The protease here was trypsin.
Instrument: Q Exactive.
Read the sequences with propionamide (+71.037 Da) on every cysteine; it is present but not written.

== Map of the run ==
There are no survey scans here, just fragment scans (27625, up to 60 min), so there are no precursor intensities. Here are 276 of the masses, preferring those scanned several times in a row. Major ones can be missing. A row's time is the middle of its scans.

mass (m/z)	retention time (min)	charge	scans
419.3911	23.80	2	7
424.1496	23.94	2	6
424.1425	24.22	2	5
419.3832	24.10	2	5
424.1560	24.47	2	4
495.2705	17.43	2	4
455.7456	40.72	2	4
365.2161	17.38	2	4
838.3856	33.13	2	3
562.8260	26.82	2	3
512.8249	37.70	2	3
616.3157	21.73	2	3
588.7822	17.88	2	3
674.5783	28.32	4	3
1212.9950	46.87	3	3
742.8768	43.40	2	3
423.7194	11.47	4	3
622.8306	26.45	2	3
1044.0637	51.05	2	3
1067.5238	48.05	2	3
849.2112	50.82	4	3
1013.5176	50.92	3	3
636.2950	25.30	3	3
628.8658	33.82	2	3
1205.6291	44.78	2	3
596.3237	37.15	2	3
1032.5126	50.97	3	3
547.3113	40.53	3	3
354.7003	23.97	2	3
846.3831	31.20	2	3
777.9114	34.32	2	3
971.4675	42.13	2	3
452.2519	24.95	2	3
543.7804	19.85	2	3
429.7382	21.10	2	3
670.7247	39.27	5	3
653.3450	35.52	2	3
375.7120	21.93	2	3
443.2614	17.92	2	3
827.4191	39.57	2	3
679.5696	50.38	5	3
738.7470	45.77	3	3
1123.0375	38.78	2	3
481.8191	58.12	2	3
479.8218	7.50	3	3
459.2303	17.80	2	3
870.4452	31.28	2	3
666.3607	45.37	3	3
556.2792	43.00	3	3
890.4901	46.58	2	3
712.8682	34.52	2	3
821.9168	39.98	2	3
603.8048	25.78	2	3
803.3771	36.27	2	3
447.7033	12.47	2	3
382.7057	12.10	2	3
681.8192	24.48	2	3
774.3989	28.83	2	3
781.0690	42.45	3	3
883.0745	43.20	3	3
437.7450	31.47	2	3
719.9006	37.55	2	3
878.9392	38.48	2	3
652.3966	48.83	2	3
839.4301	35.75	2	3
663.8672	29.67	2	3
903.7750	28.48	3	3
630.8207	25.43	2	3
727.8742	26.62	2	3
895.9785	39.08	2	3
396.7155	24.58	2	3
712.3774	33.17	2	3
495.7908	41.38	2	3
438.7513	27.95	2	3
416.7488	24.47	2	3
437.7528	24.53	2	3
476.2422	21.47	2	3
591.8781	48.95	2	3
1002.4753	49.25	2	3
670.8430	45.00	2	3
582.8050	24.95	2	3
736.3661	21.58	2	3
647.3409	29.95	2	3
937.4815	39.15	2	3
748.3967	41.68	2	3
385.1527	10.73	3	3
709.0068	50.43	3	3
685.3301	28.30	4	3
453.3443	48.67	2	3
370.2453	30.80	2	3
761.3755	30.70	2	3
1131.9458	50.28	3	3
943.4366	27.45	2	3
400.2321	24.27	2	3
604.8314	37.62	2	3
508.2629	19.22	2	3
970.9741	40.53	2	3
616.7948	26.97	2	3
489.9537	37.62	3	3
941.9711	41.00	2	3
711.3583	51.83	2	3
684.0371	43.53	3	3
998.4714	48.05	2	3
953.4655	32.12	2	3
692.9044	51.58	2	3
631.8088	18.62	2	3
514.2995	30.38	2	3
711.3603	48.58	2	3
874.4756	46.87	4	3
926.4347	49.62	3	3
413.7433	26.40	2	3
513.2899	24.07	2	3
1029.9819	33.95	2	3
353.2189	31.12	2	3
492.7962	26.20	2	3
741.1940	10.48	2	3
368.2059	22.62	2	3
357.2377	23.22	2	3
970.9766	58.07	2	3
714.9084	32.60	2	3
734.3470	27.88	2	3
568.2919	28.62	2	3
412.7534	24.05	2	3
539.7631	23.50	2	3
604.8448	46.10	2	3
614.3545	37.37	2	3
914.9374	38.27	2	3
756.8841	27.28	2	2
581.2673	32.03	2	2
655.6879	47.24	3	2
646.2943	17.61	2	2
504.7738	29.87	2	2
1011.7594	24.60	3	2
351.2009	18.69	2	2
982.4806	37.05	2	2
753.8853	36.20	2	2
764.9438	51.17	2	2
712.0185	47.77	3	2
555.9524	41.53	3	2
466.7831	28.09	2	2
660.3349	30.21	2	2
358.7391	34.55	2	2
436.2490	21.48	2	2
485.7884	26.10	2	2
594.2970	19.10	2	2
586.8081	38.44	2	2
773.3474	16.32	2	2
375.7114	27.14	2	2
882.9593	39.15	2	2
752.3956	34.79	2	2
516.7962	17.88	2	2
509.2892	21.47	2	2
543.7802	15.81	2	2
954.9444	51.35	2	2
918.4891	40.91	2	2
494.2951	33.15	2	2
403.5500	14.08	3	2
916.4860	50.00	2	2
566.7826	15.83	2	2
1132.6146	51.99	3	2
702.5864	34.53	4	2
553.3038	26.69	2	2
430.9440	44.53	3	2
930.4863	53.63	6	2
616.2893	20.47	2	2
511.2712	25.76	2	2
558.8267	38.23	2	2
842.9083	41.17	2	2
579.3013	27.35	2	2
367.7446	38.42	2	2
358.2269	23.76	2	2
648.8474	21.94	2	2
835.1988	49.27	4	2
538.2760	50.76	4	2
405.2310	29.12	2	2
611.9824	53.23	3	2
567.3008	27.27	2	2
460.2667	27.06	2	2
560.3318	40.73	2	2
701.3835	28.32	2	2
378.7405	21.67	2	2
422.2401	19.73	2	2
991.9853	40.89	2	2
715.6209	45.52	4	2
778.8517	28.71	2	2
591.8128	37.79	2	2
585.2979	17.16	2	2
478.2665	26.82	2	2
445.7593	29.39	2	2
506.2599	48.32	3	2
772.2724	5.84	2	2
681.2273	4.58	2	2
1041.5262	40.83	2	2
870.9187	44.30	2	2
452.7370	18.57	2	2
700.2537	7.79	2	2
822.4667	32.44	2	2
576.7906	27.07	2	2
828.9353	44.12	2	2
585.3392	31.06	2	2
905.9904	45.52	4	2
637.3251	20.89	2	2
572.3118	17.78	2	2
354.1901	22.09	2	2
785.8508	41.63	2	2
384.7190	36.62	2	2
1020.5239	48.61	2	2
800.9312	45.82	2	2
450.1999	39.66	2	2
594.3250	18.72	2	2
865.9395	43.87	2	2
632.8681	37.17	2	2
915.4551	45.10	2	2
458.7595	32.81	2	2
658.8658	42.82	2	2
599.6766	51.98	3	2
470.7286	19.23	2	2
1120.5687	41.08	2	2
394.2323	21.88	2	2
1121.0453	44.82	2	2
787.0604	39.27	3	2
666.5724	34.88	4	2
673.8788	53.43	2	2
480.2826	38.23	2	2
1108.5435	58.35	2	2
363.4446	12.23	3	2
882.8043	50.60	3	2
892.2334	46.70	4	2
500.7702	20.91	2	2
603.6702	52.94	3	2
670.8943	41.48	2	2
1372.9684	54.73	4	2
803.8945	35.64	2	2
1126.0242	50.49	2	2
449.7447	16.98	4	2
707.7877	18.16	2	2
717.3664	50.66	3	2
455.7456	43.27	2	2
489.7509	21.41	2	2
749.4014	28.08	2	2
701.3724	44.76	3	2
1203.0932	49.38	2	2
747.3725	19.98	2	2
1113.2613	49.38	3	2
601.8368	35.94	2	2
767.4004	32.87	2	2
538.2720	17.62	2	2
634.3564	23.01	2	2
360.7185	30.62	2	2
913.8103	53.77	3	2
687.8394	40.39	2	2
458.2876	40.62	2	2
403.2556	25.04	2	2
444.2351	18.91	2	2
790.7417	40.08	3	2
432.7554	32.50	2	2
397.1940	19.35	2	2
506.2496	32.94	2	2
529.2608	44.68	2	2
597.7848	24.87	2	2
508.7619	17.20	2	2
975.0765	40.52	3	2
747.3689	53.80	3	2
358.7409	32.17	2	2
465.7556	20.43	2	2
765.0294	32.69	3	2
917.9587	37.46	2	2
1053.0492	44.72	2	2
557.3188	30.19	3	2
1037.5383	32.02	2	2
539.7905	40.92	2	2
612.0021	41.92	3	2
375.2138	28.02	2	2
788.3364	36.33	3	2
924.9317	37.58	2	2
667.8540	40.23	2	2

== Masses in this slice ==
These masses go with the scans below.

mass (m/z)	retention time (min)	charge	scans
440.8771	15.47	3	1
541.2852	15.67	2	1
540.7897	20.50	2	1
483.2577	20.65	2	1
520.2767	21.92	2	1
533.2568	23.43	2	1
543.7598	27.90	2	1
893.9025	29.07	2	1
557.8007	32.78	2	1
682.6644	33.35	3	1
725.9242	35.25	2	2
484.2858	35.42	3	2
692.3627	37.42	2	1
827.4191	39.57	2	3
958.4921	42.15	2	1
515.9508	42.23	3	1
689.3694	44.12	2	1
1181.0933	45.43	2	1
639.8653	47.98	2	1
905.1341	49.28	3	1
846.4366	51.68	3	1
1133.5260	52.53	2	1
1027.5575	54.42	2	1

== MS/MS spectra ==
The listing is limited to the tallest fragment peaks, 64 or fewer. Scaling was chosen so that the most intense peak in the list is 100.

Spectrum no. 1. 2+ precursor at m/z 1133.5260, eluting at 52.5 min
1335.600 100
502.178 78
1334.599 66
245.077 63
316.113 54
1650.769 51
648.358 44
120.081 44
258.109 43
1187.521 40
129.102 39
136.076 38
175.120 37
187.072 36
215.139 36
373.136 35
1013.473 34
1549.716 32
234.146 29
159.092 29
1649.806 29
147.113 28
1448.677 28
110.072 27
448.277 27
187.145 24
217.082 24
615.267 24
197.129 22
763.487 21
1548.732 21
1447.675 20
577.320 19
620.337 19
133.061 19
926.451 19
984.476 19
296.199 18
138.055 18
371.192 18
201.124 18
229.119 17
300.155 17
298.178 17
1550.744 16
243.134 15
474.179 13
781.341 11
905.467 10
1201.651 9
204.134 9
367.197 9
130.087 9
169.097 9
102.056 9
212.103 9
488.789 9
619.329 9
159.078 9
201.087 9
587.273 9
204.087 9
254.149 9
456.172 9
Interpretation: DEAGEITTIFCSYDAETLSK at M+2
Match confidence: 0.99
Peak labels: 1335.60 = y11 13C, 502.18 = b5, 1334.60 = y11, 245.08 = b2, 316.11 = b3, 648.36 = y6, 120.08 = imm F, 258.11 = internal-EAG, 1187.52 = y10, 129.10 = y1-H2O, 136.08 = imm Y, 187.07 = internal-GE, 215.14 = internal-IT, 373.14 = b4, 1013.47 = y9, 234.15 = y2, 147.11 = y1, 1448.68 = y12 13C, 448.28 = y4, 187.15 = internal-IT-CO, 217.08 = a2, 615.27 = b6, 197.13 = internal-IT-H2O, 1548.73 = y13, 1447.68 = y12, 577.32 = y5, 926.45 = y8, 371.19 = internal-AGEI, 201.12 = internal-LS, 300.16 = internal-GEI, 243.13 = internal-EI, 130.09 = y1-NH3, 102.06 = imm E, 159.08 = internal-GE-CO, 201.09 = internal-EA

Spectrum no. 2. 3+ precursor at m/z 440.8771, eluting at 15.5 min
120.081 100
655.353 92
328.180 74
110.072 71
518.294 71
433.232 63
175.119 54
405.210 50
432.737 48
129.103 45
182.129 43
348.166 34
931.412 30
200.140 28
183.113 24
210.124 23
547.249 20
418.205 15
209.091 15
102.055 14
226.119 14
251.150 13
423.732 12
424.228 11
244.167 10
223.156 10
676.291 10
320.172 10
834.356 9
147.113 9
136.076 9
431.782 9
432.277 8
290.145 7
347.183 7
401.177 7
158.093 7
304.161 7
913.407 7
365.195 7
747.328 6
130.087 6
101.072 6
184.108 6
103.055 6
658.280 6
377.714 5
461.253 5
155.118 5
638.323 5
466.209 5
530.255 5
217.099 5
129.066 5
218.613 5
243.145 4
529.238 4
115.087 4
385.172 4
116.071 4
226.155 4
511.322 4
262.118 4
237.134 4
Interpretation: FNKPSAEEQDR
Match confidence: 0.99
Peak labels: 120.08 = imm F, 175.12 = y1, 931.41 = y8, 547.25 = y4, 418.21 = y3, 102.06 = imm E, 676.29 = y5, 834.36 = y7, 290.15 = y2, 401.18 = y3-NH3, 158.09 = y1-NH3, 913.41 = y8-H2O, 747.33 = y6, 101.07 = imm Q, 658.28 = y5-H2O, 466.21 = y8++, 530.26 = y9++, 529.24 = y4-H2O, 385.17 = internal-PSAE, 262.12 = b2
Probable second peptide in the scan: QVHLTER (2+), giving 304.16 = y2, 365.20 = b3, 405.21 = y3, 518.29 = y4, 655.35 = y5

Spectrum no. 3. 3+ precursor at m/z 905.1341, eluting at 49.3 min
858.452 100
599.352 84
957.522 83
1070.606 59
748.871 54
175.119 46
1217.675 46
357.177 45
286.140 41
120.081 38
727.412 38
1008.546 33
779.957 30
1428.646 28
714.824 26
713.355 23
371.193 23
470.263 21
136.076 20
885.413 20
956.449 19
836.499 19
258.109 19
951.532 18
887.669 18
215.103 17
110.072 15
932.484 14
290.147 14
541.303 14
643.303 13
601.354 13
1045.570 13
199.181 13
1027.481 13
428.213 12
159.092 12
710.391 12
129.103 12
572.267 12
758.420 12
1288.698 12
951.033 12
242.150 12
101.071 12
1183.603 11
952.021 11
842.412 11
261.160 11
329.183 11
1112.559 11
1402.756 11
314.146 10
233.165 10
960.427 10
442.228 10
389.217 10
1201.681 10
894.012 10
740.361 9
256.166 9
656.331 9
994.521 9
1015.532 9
Interpretation: VDAAIAAGDKEAAQNAFLVMQPLVDR
Match confidence: 0.90
Peak labels: 858.45 = y7, 599.35 = y5, 957.52 = y8, 1070.61 = y9, 748.87 = b16++, 175.12 = y1, 1217.68 = y10, 357.18 = b4, 286.14 = b3, 120.08 = imm F, 727.41 = y6, 713.36 = b15++, 371.19 = internal-DAAI, 470.26 = b5, 258.11 = internal-DAA, 215.10 = b2, 290.15 = y2, 541.30 = b6, 710.39 = y6-NH3, 101.07 = imm Q, 1183.60 = b13, 261.16 = internal-FL, 329.18 = a4, 1112.56 = b12, 1402.76 = y12, 314.15 = internal-AQN, 233.17 = internal-FL-CO, 389.22 = y3, 740.36 = b16-NH3++, 256.17 = internal-AAI, 656.33 = b14++

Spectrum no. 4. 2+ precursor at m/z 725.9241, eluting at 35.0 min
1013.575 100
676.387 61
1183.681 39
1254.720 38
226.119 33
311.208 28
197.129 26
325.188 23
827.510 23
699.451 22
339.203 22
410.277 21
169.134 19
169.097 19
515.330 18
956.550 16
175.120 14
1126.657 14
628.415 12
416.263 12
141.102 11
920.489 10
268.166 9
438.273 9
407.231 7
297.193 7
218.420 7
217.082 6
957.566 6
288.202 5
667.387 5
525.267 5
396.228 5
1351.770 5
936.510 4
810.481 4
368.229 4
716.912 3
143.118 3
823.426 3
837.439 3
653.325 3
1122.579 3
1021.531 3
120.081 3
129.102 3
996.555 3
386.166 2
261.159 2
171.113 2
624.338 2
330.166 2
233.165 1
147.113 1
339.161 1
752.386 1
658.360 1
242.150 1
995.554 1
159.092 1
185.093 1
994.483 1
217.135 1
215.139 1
Interpretation: VPAGIGEQAIVQIR
Match confidence: 0.99
Peak labels: 1013.58 = y9, 676.39 = y13++, 1183.68 = y11, 1254.72 = y12, 226.12 = internal-PAG, 197.13 = b2, 325.19 = b4, 827.51 = y7, 699.45 = y6, 339.20 = internal-PAGI, 410.28 = a5, 169.13 = a2, 169.10 = internal-PA, 515.33 = y4, 956.55 = y8, 175.12 = y1, 1126.66 = y10, 628.42 = y5, 416.26 = y3, 141.10 = internal-PA-CO, 268.17 = b3, 438.27 = b5, 297.19 = a4, 288.20 = y2, 667.39 = y13-H2O++, 525.27 = internal-PAGIGE, 1351.77 = y13, 936.51 = b10, 810.48 = y7-NH3, 716.91 = parent-H2O++, 143.12 = internal-GI-CO, 823.43 = b9, 996.56 = y9-NH3, 386.17 = internal-GEQA, 171.11 = internal-GI, 624.34 = b7, 242.15 = internal-QI
Probable second peptide in the scan: TDITTPFPATPYK (2+), giving 147.11 = y1, 217.08 = b2, 330.17 = b3, 407.23 = y3, 920.49 = y8, 1021.53 = y9, 1122.58 = y10

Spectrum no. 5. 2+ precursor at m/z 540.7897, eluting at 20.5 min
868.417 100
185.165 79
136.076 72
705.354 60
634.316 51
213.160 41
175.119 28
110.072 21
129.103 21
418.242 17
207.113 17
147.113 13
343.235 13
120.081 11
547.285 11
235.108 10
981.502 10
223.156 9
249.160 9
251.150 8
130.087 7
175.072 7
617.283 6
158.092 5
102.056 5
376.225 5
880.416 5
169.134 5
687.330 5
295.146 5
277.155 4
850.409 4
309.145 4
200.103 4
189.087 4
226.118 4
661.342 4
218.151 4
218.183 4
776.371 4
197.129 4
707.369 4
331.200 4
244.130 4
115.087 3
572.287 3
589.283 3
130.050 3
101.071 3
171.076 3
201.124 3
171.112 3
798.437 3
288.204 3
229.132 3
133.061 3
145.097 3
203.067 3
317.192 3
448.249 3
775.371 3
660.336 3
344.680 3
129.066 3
Interpretation: VLYASETAAR
Match confidence: 0.99
Peak labels: 868.42 = y8, 185.17 = a2, 136.08 = imm Y, 705.35 = y7, 634.32 = y6, 213.16 = b2, 175.12 = y1, 418.24 = y4, 207.11 = internal-YA-CO, 547.29 = y5, 235.11 = internal-YA, 981.50 = y9, 249.16 = internal-LY-CO, 158.09 = y1-NH3, 102.06 = imm E, 376.23 = b3, 277.16 = internal-LY, 850.41 = y8-H2O, 309.15 = y6-NH3++, 226.12 = internal-TAA-H2O, 244.13 = internal-TAA, 229.13 = y2-NH3, 317.19 = y3

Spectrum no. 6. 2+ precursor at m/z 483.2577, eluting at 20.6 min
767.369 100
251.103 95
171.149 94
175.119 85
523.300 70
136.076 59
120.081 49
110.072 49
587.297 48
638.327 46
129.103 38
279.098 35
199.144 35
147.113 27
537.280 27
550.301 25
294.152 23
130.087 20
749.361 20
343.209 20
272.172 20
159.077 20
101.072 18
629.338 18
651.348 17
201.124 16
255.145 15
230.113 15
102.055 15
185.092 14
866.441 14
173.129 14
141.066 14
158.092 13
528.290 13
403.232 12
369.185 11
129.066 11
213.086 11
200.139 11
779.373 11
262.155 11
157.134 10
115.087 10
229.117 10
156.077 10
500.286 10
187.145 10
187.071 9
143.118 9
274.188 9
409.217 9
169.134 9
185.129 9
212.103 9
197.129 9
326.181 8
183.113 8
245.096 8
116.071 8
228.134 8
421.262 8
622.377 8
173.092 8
Interpretation: VVETGGFTR
Match confidence: 0.99
Peak labels: 767.37 = y7, 171.15 = a2, 175.12 = y1, 120.08 = imm F, 638.33 = y6, 199.14 = b2, 537.28 = y5, 749.36 = y7-H2O, 102.06 = imm E, 866.44 = y8, 158.09 = y1-NH3

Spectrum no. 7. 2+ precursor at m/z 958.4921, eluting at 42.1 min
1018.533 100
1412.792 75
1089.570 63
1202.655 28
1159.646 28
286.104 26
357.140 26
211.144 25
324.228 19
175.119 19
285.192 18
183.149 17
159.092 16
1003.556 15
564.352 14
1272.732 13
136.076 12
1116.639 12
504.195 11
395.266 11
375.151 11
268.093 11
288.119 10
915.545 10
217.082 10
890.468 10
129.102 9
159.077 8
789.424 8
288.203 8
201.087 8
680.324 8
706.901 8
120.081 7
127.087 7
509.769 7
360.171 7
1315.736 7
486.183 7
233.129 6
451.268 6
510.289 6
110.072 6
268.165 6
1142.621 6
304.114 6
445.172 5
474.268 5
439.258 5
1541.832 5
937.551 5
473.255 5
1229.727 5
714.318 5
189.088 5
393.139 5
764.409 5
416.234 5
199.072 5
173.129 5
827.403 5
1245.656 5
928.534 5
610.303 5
Interpretation: DTSAEPLLAPNQDIYLR
Match confidence: 0.99
Peak labels: 1018.53 = y8, 1412.79 = y12, 1089.57 = y9, 1202.66 = y10, 286.10 = b3-H2O, 357.14 = b4-H2O, 211.14 = internal-PL, 324.23 = internal-PLL, 175.12 = y1, 183.15 = internal-PL-CO, 564.35 = y4, 136.08 = imm Y, 504.20 = b5, 395.27 = internal-PLLA, 375.15 = b4, 288.12 = internal-SAE, 217.08 = b2, 159.08 = internal-SA, 789.42 = y6-H2O, 288.20 = y2, 201.09 = internal-AE, 706.90 = y12++, 509.77 = y8++, 1315.74 = y11, 486.18 = b5-H2O, 451.27 = y3, 304.11 = b3, 1541.83 = y13, 189.09 = a2, 199.07 = b2-H2O

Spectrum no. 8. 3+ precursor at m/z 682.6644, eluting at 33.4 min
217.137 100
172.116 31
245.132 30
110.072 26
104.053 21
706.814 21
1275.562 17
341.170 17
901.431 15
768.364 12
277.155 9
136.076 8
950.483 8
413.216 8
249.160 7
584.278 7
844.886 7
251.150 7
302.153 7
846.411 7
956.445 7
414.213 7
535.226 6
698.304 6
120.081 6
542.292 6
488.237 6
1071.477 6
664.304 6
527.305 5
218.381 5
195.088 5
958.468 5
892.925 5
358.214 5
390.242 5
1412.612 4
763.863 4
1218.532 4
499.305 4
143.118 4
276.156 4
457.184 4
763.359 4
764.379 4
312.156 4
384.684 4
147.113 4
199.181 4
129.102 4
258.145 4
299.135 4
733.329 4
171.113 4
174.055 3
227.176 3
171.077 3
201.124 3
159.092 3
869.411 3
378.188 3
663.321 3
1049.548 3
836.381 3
Interpretation: MIIYLHGFDSTSPGNHEK
Match confidence: 0.99
Peak labels: 217.14 = a2, 245.13 = b2, 110.07 = imm H, 104.05 = imm M, 706.81 = y13++, 1275.56 = y12, 341.17 = y6++, 901.43 = y16++, 768.36 = y7, 277.16 = internal-IY, 136.08 = imm Y, 413.22 = y3, 249.16 = internal-IY-CO, 584.28 = y5, 844.89 = y15++, 251.15 = internal-LH, 956.45 = y9, 414.21 = internal-YLH, 535.23 = internal-PGNHE, 698.30 = y13-NH3++, 120.08 = imm F, 1071.48 = y10, 664.30 = y6-NH3, 195.09 = internal-HG, 892.93 = y16-NH3++, 358.21 = b3, 390.24 = internal-IIY, 1412.61 = y13, 763.86 = y14++ 13C, 1218.53 = y11, 276.16 = y2, 457.18 = internal-HGFD, 763.36 = y14++, 384.68 = y7++, 147.11 = y1, 199.18 = internal-II-CO, 129.10 = y1-H2O, 258.15 = y2-H2O, 227.18 = internal-II, 869.41 = y8, 663.32 = y6-H2O, 836.38 = y15-NH3++

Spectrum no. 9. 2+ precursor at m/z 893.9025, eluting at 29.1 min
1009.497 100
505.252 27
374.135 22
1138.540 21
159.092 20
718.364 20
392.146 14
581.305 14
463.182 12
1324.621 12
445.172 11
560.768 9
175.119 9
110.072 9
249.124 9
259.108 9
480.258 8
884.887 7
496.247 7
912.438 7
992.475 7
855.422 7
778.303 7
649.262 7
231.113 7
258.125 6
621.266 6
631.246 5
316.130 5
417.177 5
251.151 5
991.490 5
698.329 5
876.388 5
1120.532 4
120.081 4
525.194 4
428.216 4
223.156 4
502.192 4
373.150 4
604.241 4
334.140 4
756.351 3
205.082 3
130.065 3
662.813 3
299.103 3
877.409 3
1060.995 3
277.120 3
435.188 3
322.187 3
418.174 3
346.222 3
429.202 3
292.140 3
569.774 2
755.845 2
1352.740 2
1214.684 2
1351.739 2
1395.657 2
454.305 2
Interpretation: EFDAWEPGHHTGTFR
Match confidence: 0.99
Peak labels: 1009.50 = y9, 505.25 = y9++, 374.14 = b3-H2O, 1138.54 = y10, 159.09 = imm W, 718.36 = y6, 392.15 = b3, 581.31 = y5, 463.18 = b4, 1324.62 = y11, 445.17 = b4-H2O, 560.77 = y10-H2O++, 175.12 = y1, 110.07 = imm H, 249.12 = a2, 259.11 = b2-H2O, 480.26 = y4, 496.25 = y9-H2O++, 912.44 = y8, 992.48 = y9-NH3, 855.42 = y7, 778.30 = b6, 649.26 = b5, 258.13 = internal-AW, 621.27 = a5, 631.25 = b5-H2O, 316.13 = internal-WE, 991.49 = y9-H2O, 698.33 = y12++, 1120.53 = y10-H2O, 120.08 = imm F, 428.22 = y7++, 502.19 = internal-DAWE, 373.15 = internal-DAW, 334.14 = internal-FDA, 756.35 = y13++ 13C, 662.81 = y11++, 277.12 = b2, 435.19 = a4, 322.19 = y2, 429.20 = internal-PGHH, 292.14 = internal-PGH, 569.77 = y10++, 755.85 = y13++, 1395.66 = y12

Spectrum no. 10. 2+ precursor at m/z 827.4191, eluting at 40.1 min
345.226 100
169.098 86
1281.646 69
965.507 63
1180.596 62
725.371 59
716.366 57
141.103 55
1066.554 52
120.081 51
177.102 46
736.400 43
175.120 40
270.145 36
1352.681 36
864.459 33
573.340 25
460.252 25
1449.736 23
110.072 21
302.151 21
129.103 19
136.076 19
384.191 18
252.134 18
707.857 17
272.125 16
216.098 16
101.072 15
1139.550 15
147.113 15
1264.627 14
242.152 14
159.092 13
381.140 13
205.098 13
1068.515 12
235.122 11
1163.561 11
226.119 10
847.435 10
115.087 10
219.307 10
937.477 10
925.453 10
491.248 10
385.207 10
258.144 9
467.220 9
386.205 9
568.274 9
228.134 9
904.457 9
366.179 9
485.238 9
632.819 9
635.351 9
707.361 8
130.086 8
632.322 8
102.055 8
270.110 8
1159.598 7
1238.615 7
Interpretation: GFPATNTTQYLDGLR
Match confidence: 0.99
Peak labels: 345.23 = y3, 169.10 = internal-PA, 1281.65 = y11, 965.51 = y8, 1180.60 = y10, 725.37 = y13++, 716.37 = y13-H2O++, 141.10 = internal-PA-CO, 1066.55 = y9, 120.08 = imm F, 177.10 = a2, 736.40 = y6, 175.12 = y1, 270.15 = internal-PAT, 1352.68 = y12, 864.46 = y7, 573.34 = y5, 460.25 = y4, 1449.74 = y13, 302.15 = b3, 136.08 = imm Y, 384.19 = internal-PATN, 252.13 = internal-PAT-H2O, 216.10 = internal-TN, 101.07 = imm Q, 1264.63 = y11-NH3, 205.10 = b2, 1163.56 = y10-NH3, 847.44 = y7-NH3, 485.24 = internal-PATNT, 632.82 = y11-NH3++, 632.32 = y11-H2O++
Probable second peptide in the scan: AAEIIHIGQAIMEQK (2+), giving 147.11 = y1, 272.13 = b3, 385.21 = b4, 635.35 = b6, 904.46 = y8

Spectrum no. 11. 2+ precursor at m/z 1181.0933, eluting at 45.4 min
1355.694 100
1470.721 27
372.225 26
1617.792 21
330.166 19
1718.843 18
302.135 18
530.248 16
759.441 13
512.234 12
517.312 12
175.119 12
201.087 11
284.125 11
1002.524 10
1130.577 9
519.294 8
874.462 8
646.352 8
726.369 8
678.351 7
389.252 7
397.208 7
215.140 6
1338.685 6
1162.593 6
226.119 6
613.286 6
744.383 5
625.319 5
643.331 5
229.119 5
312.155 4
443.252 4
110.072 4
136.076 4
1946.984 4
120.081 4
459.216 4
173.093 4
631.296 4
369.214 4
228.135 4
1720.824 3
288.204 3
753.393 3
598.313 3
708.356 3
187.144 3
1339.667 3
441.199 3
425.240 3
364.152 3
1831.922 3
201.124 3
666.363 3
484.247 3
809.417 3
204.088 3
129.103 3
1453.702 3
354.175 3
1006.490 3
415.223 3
Interpretation: AETLDLTFDPQQQDLEQTIR
Match confidence: 0.90
Peak labels: 1355.69 = y11, 1470.72 = y12, 372.23 = y3-NH3, 1617.79 = y13, 330.17 = internal-TLD, 1718.84 = y14, 302.14 = b3, 530.25 = b5, 759.44 = y6, 512.23 = b5-H2O, 517.31 = y4, 175.12 = y1, 201.09 = b2, 284.13 = b3-H2O, 1002.52 = y8, 1130.58 = y9, 874.46 = y7, 646.35 = y5, 726.37 = b7-H2O, 678.35 = y11++, 389.25 = y3, 397.21 = b4-H2O, 215.14 = internal-TL, 226.12 = internal-PQ, 744.38 = b7, 625.32 = b6-H2O, 643.33 = b6, 229.12 = internal-LD, 312.16 = internal-TLD-H2O, 443.25 = internal-TLDL, 120.08 = imm F, 173.09 = a2, 288.20 = y2, 187.14 = internal-TL-CO, 364.15 = internal-TFD, 1831.92 = y15, 201.12 = internal-LD-CO, 1453.70 = y12-NH3, 415.22 = b4

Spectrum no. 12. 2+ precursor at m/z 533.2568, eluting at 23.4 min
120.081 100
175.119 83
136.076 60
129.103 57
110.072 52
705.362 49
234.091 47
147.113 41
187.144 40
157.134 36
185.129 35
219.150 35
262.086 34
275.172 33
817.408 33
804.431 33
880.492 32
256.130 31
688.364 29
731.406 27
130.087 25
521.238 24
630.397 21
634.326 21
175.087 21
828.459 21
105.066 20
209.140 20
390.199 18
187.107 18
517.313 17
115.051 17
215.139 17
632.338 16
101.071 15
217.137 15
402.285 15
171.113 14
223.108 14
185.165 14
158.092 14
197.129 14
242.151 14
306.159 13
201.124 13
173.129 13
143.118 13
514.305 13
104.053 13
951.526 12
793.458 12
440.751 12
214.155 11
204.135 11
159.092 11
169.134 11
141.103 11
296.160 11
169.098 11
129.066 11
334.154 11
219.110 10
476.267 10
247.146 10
Interpretation: SCVAIMDGAK
Match confidence: 0.99
Peak labels: 129.10 = y1-H2O, 705.36 = y7, 234.09 = a2, 147.11 = y1, 262.09 = b2, 275.17 = y3, 804.43 = y8, 130.09 = y1-NH3, 521.24 = y5, 634.33 = y6, 390.20 = y4, 201.12 = y2-NH3, 104.05 = imm M

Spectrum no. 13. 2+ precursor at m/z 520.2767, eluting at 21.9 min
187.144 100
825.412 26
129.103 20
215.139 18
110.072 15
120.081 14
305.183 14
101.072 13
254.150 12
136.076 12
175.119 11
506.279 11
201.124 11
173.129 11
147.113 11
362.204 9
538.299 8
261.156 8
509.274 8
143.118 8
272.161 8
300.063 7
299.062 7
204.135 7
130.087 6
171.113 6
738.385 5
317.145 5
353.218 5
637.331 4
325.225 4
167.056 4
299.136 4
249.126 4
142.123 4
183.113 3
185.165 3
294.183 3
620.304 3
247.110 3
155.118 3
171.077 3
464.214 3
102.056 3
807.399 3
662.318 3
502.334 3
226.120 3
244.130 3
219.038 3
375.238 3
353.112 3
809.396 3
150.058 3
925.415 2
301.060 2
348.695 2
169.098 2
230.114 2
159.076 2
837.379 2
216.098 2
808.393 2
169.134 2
Interpretation: TLSTQFTNK
Match confidence: 0.99
Peak labels: 187.14 = a2, 825.41 = y7, 129.10 = y1-H2O, 215.14 = b2, 120.08 = imm F, 101.07 = imm Q, 201.12 = internal-LS, 173.13 = internal-LS-CO, 147.11 = y1, 362.20 = y3, 261.16 = y2, 509.27 = y4, 130.09 = y1-NH3, 738.39 = y6, 317.15 = internal-STQ, 637.33 = y5, 299.14 = internal-STQ-H2O, 249.13 = internal-FT, 183.11 = internal-LS-H2O, 620.30 = y5-NH3, 464.21 = internal-STQF, 807.40 = y7-H2O, 244.13 = y2-NH3, 230.11 = internal-TQ, 216.10 = internal-TN, 808.39 = y7-NH3

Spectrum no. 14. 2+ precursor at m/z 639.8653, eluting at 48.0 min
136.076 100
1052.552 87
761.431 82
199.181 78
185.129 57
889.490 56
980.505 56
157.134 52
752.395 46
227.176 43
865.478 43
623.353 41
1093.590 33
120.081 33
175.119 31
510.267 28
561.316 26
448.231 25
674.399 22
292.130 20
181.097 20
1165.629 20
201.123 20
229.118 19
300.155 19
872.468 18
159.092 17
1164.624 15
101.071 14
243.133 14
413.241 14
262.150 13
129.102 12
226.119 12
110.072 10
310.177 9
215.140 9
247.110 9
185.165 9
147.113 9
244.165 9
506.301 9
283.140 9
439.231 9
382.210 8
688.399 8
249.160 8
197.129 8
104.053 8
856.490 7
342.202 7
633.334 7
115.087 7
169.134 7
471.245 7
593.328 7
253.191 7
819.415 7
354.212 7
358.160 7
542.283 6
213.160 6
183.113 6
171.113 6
Interpretation: LLYQSLLWSR
Match confidence: 0.99
Peak labels: 136.08 = imm Y, 1052.55 = y8, 761.43 = y6, 199.18 = a2, 889.49 = y7, 227.18 = b2, 175.12 = y1, 561.32 = y4, 448.23 = y3, 674.40 = y5, 292.13 = internal-YQ, 1165.63 = y9, 201.12 = internal-SL, 872.47 = y7-NH3, 159.09 = imm W, 101.07 = imm Q, 262.15 = y2, 183.11 = internal-SL-H2O
Probable second peptide in the scan: LALDLEIATYR (2+), giving 185.13 = b2, 413.24 = b4, 439.23 = y3, 510.27 = y4, 623.35 = y5, 752.40 = y6, 865.48 = y7, 980.51 = y8, 1093.59 = y9, 1164.62 = y10

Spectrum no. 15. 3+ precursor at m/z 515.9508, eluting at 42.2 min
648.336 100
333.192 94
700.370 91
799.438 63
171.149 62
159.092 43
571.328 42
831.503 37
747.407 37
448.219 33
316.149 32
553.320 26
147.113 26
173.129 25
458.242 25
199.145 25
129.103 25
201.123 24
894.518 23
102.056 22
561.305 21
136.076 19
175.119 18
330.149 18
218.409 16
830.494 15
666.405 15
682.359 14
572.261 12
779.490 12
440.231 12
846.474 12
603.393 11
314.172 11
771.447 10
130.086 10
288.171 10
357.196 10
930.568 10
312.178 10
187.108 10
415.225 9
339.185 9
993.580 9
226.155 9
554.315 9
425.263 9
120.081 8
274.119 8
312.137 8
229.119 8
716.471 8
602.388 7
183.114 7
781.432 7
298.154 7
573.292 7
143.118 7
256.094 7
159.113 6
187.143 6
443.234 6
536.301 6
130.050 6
Interpretation: KPMTIEVVSLDWK
Match confidence: 0.99
Peak labels: 648.34 = y5, 333.19 = y2, 700.37 = b6, 799.44 = b7, 171.15 = internal-VV-CO, 159.09 = imm W, 571.33 = b5, 747.41 = y6, 448.22 = y3, 316.15 = internal-SLD, 553.32 = b5-H2O, 147.11 = y1, 173.13 = internal-SL-CO, 458.24 = b4, 199.15 = internal-VV, 129.10 = y1-H2O, 201.12 = internal-SL, 102.06 = imm E, 561.31 = y4, 330.15 = internal-PMT, 682.36 = b6-H2O, 440.23 = b4-H2O, 846.47 = y7, 771.45 = a7, 130.09 = y1-NH3, 357.20 = b3, 187.11 = internal-VS, 415.23 = y7-NH3++, 339.19 = b3-H2O, 226.16 = b2, 312.14 = internal-PMT-H2O, 229.12 = internal-EV, 183.11 = internal-SL-H2O, 781.43 = b7-H2O, 159.11 = internal-VS-CO, 443.23 = internal-PMTI

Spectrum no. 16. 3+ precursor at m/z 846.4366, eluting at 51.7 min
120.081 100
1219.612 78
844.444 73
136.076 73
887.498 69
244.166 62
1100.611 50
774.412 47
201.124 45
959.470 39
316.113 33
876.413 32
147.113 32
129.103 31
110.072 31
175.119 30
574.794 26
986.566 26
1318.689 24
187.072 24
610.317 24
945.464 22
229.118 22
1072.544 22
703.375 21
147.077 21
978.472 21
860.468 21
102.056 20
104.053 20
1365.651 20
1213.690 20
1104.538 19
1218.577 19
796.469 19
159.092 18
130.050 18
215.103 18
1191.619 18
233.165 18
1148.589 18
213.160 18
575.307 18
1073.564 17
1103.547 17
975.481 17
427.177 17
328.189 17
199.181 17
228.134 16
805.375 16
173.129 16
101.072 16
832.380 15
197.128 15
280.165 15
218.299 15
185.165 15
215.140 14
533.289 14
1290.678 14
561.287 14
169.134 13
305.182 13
Interpretation: MYTRPELSLGAVFIDPDVDITGK
Match confidence: 0.60
Next best: MYTRPELSIGAVFIDPDVDITGK, probability 0.30
The sequence fits with Ile and with Leu.
Peak labels, taking the likeliest candidate: 120.08 = imm F, 1219.61 = b11, 844.44 = y8, 136.08 = imm Y, 201.12 = y4-NH3++, 959.47 = y9, 147.11 = y1, 129.10 = y1-H2O, 574.79 = b10++, 1318.69 = b12, 610.32 = b11++, 1072.54 = y10, 978.47 = b8, 102.06 = imm E, 104.05 = imm M, 1191.62 = a11, 1148.59 = b10, 328.19 = internal-VDI, 228.13 = internal-GAV, 533.29 = y5, 305.18 = y3

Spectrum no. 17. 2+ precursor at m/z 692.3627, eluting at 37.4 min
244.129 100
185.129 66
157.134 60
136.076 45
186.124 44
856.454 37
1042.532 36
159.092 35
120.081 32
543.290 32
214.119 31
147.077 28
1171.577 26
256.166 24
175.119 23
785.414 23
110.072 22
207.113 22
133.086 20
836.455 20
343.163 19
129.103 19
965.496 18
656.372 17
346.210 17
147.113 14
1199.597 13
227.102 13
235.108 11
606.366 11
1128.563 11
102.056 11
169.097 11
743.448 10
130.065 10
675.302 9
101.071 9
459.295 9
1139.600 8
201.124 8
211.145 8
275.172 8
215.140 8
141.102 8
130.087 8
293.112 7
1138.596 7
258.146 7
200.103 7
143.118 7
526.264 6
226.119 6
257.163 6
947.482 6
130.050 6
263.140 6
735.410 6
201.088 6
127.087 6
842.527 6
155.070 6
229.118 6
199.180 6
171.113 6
Interpretation: ALAYETEFLAQK
Match confidence: 0.99
Peak labels: 185.13 = b2, 157.13 = a2, 136.08 = imm Y, 120.08 = imm F, 256.17 = b3, 836.46 = y7, 129.10 = y1-H2O, 965.50 = y8, 346.21 = y3, 147.11 = y1, 1199.60 = y10, 606.37 = y5, 1128.56 = y9, 102.06 = imm E, 101.07 = imm Q, 459.30 = y4, 275.17 = y2, 130.09 = y1-NH3, 258.15 = y2-NH3, 257.16 = y2-H2O, 947.48 = y8-H2O, 735.41 = y6
Probable second peptide in the scan: NVEWAELPEAAR (2+), giving 175.12 = y1, 214.12 = b2, 343.16 = b3, 543.29 = y5, 656.37 = y6, 785.41 = y7, 856.45 = y8, 1042.53 = y9, 1171.58 = y10

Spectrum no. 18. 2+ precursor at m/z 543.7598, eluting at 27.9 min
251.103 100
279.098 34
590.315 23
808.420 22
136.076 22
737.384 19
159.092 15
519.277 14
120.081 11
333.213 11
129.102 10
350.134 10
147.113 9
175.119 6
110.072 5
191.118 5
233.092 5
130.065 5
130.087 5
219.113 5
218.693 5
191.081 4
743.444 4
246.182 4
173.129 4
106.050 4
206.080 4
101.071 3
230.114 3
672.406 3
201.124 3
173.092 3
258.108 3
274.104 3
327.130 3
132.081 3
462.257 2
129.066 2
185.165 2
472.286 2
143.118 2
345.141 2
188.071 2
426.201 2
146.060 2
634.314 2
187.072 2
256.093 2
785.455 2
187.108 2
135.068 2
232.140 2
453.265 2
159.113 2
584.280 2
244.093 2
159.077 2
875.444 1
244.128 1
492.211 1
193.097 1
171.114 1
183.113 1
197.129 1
Interpretation: DYAFAGESVK
Match confidence: 0.99
Peak labels: 251.10 = a2, 279.10 = b2, 590.32 = y6, 808.42 = y8, 136.08 = imm Y, 737.38 = y7, 519.28 = y5, 120.08 = imm F, 333.21 = y3, 129.10 = y1-H2O, 350.13 = b3, 147.11 = y1, 191.12 = internal-AF-CO, 130.09 = y1-NH3, 219.11 = internal-AF, 246.18 = y2, 101.07 = internal-AG-CO, 258.11 = internal-AGE, 274.10 = internal-GES, 462.26 = y4, 129.07 = internal-AG, 345.14 = internal-AGES, 187.07 = internal-GE, 256.09 = internal-GES-H2O, 187.11 = internal-SV, 159.11 = internal-SV-CO, 159.08 = internal-GE-CO

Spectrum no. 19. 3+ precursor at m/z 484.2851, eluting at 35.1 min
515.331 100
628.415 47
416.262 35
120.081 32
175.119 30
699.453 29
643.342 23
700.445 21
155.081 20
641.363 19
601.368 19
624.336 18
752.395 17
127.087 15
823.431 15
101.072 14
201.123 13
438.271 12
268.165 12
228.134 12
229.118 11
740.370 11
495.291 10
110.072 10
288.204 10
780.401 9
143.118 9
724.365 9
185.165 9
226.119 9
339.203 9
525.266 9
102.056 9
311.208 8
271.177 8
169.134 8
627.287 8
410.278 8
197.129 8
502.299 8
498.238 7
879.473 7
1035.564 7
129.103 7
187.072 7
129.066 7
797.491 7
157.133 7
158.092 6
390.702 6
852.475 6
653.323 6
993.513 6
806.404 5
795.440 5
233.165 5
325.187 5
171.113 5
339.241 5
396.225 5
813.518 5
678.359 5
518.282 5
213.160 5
The same neutral mass as scan 4, at another charge and at about the same time. Shared peaks include that scan's b7, b9, y1, y2, y3, y4, y5 and y6.
Interpretation: VPAGIGEQAIVQIR
Match confidence: 0.95
Peak labels: 515.33 = y4, 628.42 = y5, 416.26 = y3, 175.12 = y1, 699.45 = y6, 624.34 = b7, 752.40 = b8, 823.43 = b9, 101.07 = imm Q, 438.27 = b5, 268.17 = b3, 228.13 = internal-VQ, 495.29 = b6, 288.20 = y2, 143.12 = internal-GI-CO, 185.17 = internal-IV-CO, 226.12 = internal-PAG, 339.20 = internal-PAGI, 525.27 = internal-PAGIGE, 102.06 = imm E, 271.18 = y2-NH3, 169.13 = a2, 410.28 = a5, 197.13 = b2, 187.07 = internal-GE, 129.07 = internal-AG, 158.09 = y1-NH3, 806.40 = b9-NH3, 795.44 = a9, 325.19 = b4, 171.11 = internal-GI, 396.23 = internal-PAGIG, 213.16 = internal-IV
Probable second peptide in the scan: VGFIGVVHPELER (3+), giving 643.34 = y5, 780.40 = y6, 879.47 = y7, 1035.56 = b10

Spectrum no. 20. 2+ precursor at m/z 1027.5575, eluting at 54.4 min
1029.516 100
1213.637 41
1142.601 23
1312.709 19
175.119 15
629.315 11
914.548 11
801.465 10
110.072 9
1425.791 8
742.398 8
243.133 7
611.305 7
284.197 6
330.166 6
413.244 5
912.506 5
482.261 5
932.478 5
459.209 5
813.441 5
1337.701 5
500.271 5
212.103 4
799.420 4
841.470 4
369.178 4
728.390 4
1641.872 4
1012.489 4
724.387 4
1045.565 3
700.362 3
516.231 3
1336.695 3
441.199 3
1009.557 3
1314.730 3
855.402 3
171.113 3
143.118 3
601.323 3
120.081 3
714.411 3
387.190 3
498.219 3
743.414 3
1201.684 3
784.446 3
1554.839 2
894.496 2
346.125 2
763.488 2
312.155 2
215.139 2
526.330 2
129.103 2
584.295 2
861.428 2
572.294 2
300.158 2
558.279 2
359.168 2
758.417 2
Interpretation: GIIESELVAIPAMQQALDR
Match confidence: 0.99
Peak labels: 1029.52 = y9, 1213.64 = y11, 1142.60 = y10, 1312.71 = y12, 175.12 = y1, 629.32 = b6, 1425.79 = y13, 742.40 = b7, 243.13 = internal-IE, 611.31 = b6-H2O, 284.20 = b3, 330.17 = internal-IES, 413.24 = b4, 912.51 = b9, 482.26 = b5-H2O, 459.21 = internal-IESE, 500.27 = b5, 841.47 = b8, 1641.87 = y15, 1012.49 = y9-NH3, 724.39 = b7-H2O, 171.11 = b2, 143.12 = a2, 601.32 = a6, 1554.84 = y14, 894.50 = b9-H2O, 346.13 = internal-ESE, 312.16 = internal-IES-H2O, 215.14 = internal-IE-CO, 861.43 = y7, 300.16 = internal-ALD

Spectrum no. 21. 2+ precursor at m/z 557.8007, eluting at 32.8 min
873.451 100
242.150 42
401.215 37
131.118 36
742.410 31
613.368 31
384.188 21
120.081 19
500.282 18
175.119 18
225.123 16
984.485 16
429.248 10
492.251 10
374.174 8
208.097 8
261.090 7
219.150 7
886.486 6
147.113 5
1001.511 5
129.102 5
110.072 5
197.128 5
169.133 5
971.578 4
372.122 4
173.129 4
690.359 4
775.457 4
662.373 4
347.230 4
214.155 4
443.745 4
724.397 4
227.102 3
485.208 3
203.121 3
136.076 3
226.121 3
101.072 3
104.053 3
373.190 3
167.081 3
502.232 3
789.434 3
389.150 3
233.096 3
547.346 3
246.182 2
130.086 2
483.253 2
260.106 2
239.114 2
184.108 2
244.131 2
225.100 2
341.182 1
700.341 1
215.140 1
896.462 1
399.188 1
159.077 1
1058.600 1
Interpretation: LQMELVPER
Match confidence: 0.99
Peak labels: 873.45 = y7, 242.15 = b2, 401.22 = y3, 742.41 = y6, 613.37 = y5, 384.19 = y3-NH3, 500.28 = y4, 175.12 = y1, 225.12 = b2-NH3, 984.49 = y8-NH3, 492.25 = y8-H2O++, 374.17 = internal-MEL, 261.09 = internal-ME, 1001.51 = y8, 197.13 = internal-VP, 169.13 = internal-VP-CO, 214.16 = a2, 724.40 = y6-H2O, 227.10 = internal-PE, 485.21 = b4-NH3, 101.07 = imm Q, 104.05 = imm M, 373.19 = b3, 502.23 = b4, 389.15 = internal-QME, 233.10 = internal-ME-CO, 483.25 = y4-NH3, 260.11 = internal-QM
Probable second peptide in the scan: VFQTHSPVIDSITVK (3+), giving 147.11 = y1, 246.18 = y2, 347.23 = y3, 547.35 = y5, 662.37 = y6, 700.34 = b6, 775.46 = y7, 896.46 = b8, 971.58 = y9

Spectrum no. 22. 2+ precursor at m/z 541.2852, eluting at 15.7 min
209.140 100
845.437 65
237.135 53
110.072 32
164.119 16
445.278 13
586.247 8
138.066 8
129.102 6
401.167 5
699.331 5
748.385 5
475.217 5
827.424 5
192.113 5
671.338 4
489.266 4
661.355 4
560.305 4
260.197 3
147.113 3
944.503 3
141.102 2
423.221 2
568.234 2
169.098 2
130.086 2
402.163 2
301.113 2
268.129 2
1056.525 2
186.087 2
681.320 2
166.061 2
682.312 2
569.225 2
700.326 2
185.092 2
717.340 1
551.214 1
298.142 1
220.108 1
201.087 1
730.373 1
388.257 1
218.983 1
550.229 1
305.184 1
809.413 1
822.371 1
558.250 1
Interpretation: HVPSTDGQLK
Match confidence: 0.99
Peak labels: 209.14 = a2, 845.44 = y8, 237.14 = b2, 110.07 = imm H, 445.28 = y4, 586.25 = internal-PSTDGQ, 129.10 = y1-H2O, 401.17 = internal-PSTD, 748.39 = y7, 827.42 = y8-H2O, 661.36 = y6, 560.31 = y5, 260.20 = y2, 147.11 = y1, 944.50 = y9, 423.22 = y8++, 130.09 = y1-NH3, 402.16 = internal-TDGQ, 301.11 = internal-DGQ, 186.09 = internal-GQ, 185.09 = internal-PS, 730.37 = y7-H2O, 388.26 = y3, 822.37 = b8

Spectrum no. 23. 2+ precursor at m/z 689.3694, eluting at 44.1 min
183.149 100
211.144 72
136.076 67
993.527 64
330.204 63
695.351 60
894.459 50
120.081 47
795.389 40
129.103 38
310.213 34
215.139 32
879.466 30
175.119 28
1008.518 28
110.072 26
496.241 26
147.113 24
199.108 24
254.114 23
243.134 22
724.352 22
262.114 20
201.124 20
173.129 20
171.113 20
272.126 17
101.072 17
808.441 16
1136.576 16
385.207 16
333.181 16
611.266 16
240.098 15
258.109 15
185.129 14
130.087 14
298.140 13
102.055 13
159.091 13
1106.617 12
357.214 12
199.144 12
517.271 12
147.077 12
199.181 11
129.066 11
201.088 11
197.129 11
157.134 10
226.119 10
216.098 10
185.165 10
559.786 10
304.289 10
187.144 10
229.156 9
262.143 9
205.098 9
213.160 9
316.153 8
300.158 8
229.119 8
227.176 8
Interpretation: SSPIVVALDYADK
Match confidence: 0.99
Peak labels: 136.08 = imm Y, 993.53 = y9, 894.46 = y8, 795.39 = y7, 129.10 = y1-H2O, 310.21 = internal-PIV, 496.24 = y4, 147.11 = y1, 254.11 = b3-H2O, 724.35 = y6, 272.13 = b3, 385.21 = b4, 333.18 = y3, 611.27 = y5, 130.09 = y1-NH3, 1106.62 = y10, 357.21 = a4, 147.08 = a2, 262.14 = y2, 316.15 = y3-NH3, 300.16 = internal-ALD

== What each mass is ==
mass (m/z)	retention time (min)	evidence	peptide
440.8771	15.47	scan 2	FNKPSAEEQDR
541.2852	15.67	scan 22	HVPSTDGQLK
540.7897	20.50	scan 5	VLYASETAAR
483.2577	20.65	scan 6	VVETGGFTR
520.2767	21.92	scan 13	TLSTQFTNK
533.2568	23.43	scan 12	SCVAIMDGAK
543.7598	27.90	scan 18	DYAFAGESVK
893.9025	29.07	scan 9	EFDAWEPGHHTGTFR
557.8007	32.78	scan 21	LQMELVPER
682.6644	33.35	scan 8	MIIYLHGFDSTSPGNHEK
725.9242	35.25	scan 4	VPAGIGEQAIVQIR
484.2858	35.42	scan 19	VPAGIGEQAIVQIR
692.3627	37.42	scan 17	ALAYETEFLAQK
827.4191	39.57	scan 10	GFPATNTTQYLDGLR
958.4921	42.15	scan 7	DTSAEPLLAPNQDIYLR
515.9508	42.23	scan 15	KPMTIEVVSLDWK
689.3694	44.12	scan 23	SSPIVVALDYADK
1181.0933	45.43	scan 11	AETLDLTFDPQQQDLEQTIR
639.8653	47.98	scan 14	LLYQSLLWSR
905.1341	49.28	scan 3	VDAAIAAGDKEAAQNAFLVMQPLVDR
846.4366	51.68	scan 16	MYTRPELSLGAVFIDPDVDITGK (I or L uncertain)
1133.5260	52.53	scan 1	DEAGEITTIFCSYDAETLSK at M+2
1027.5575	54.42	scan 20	GIIESELVAIPAMQQALDR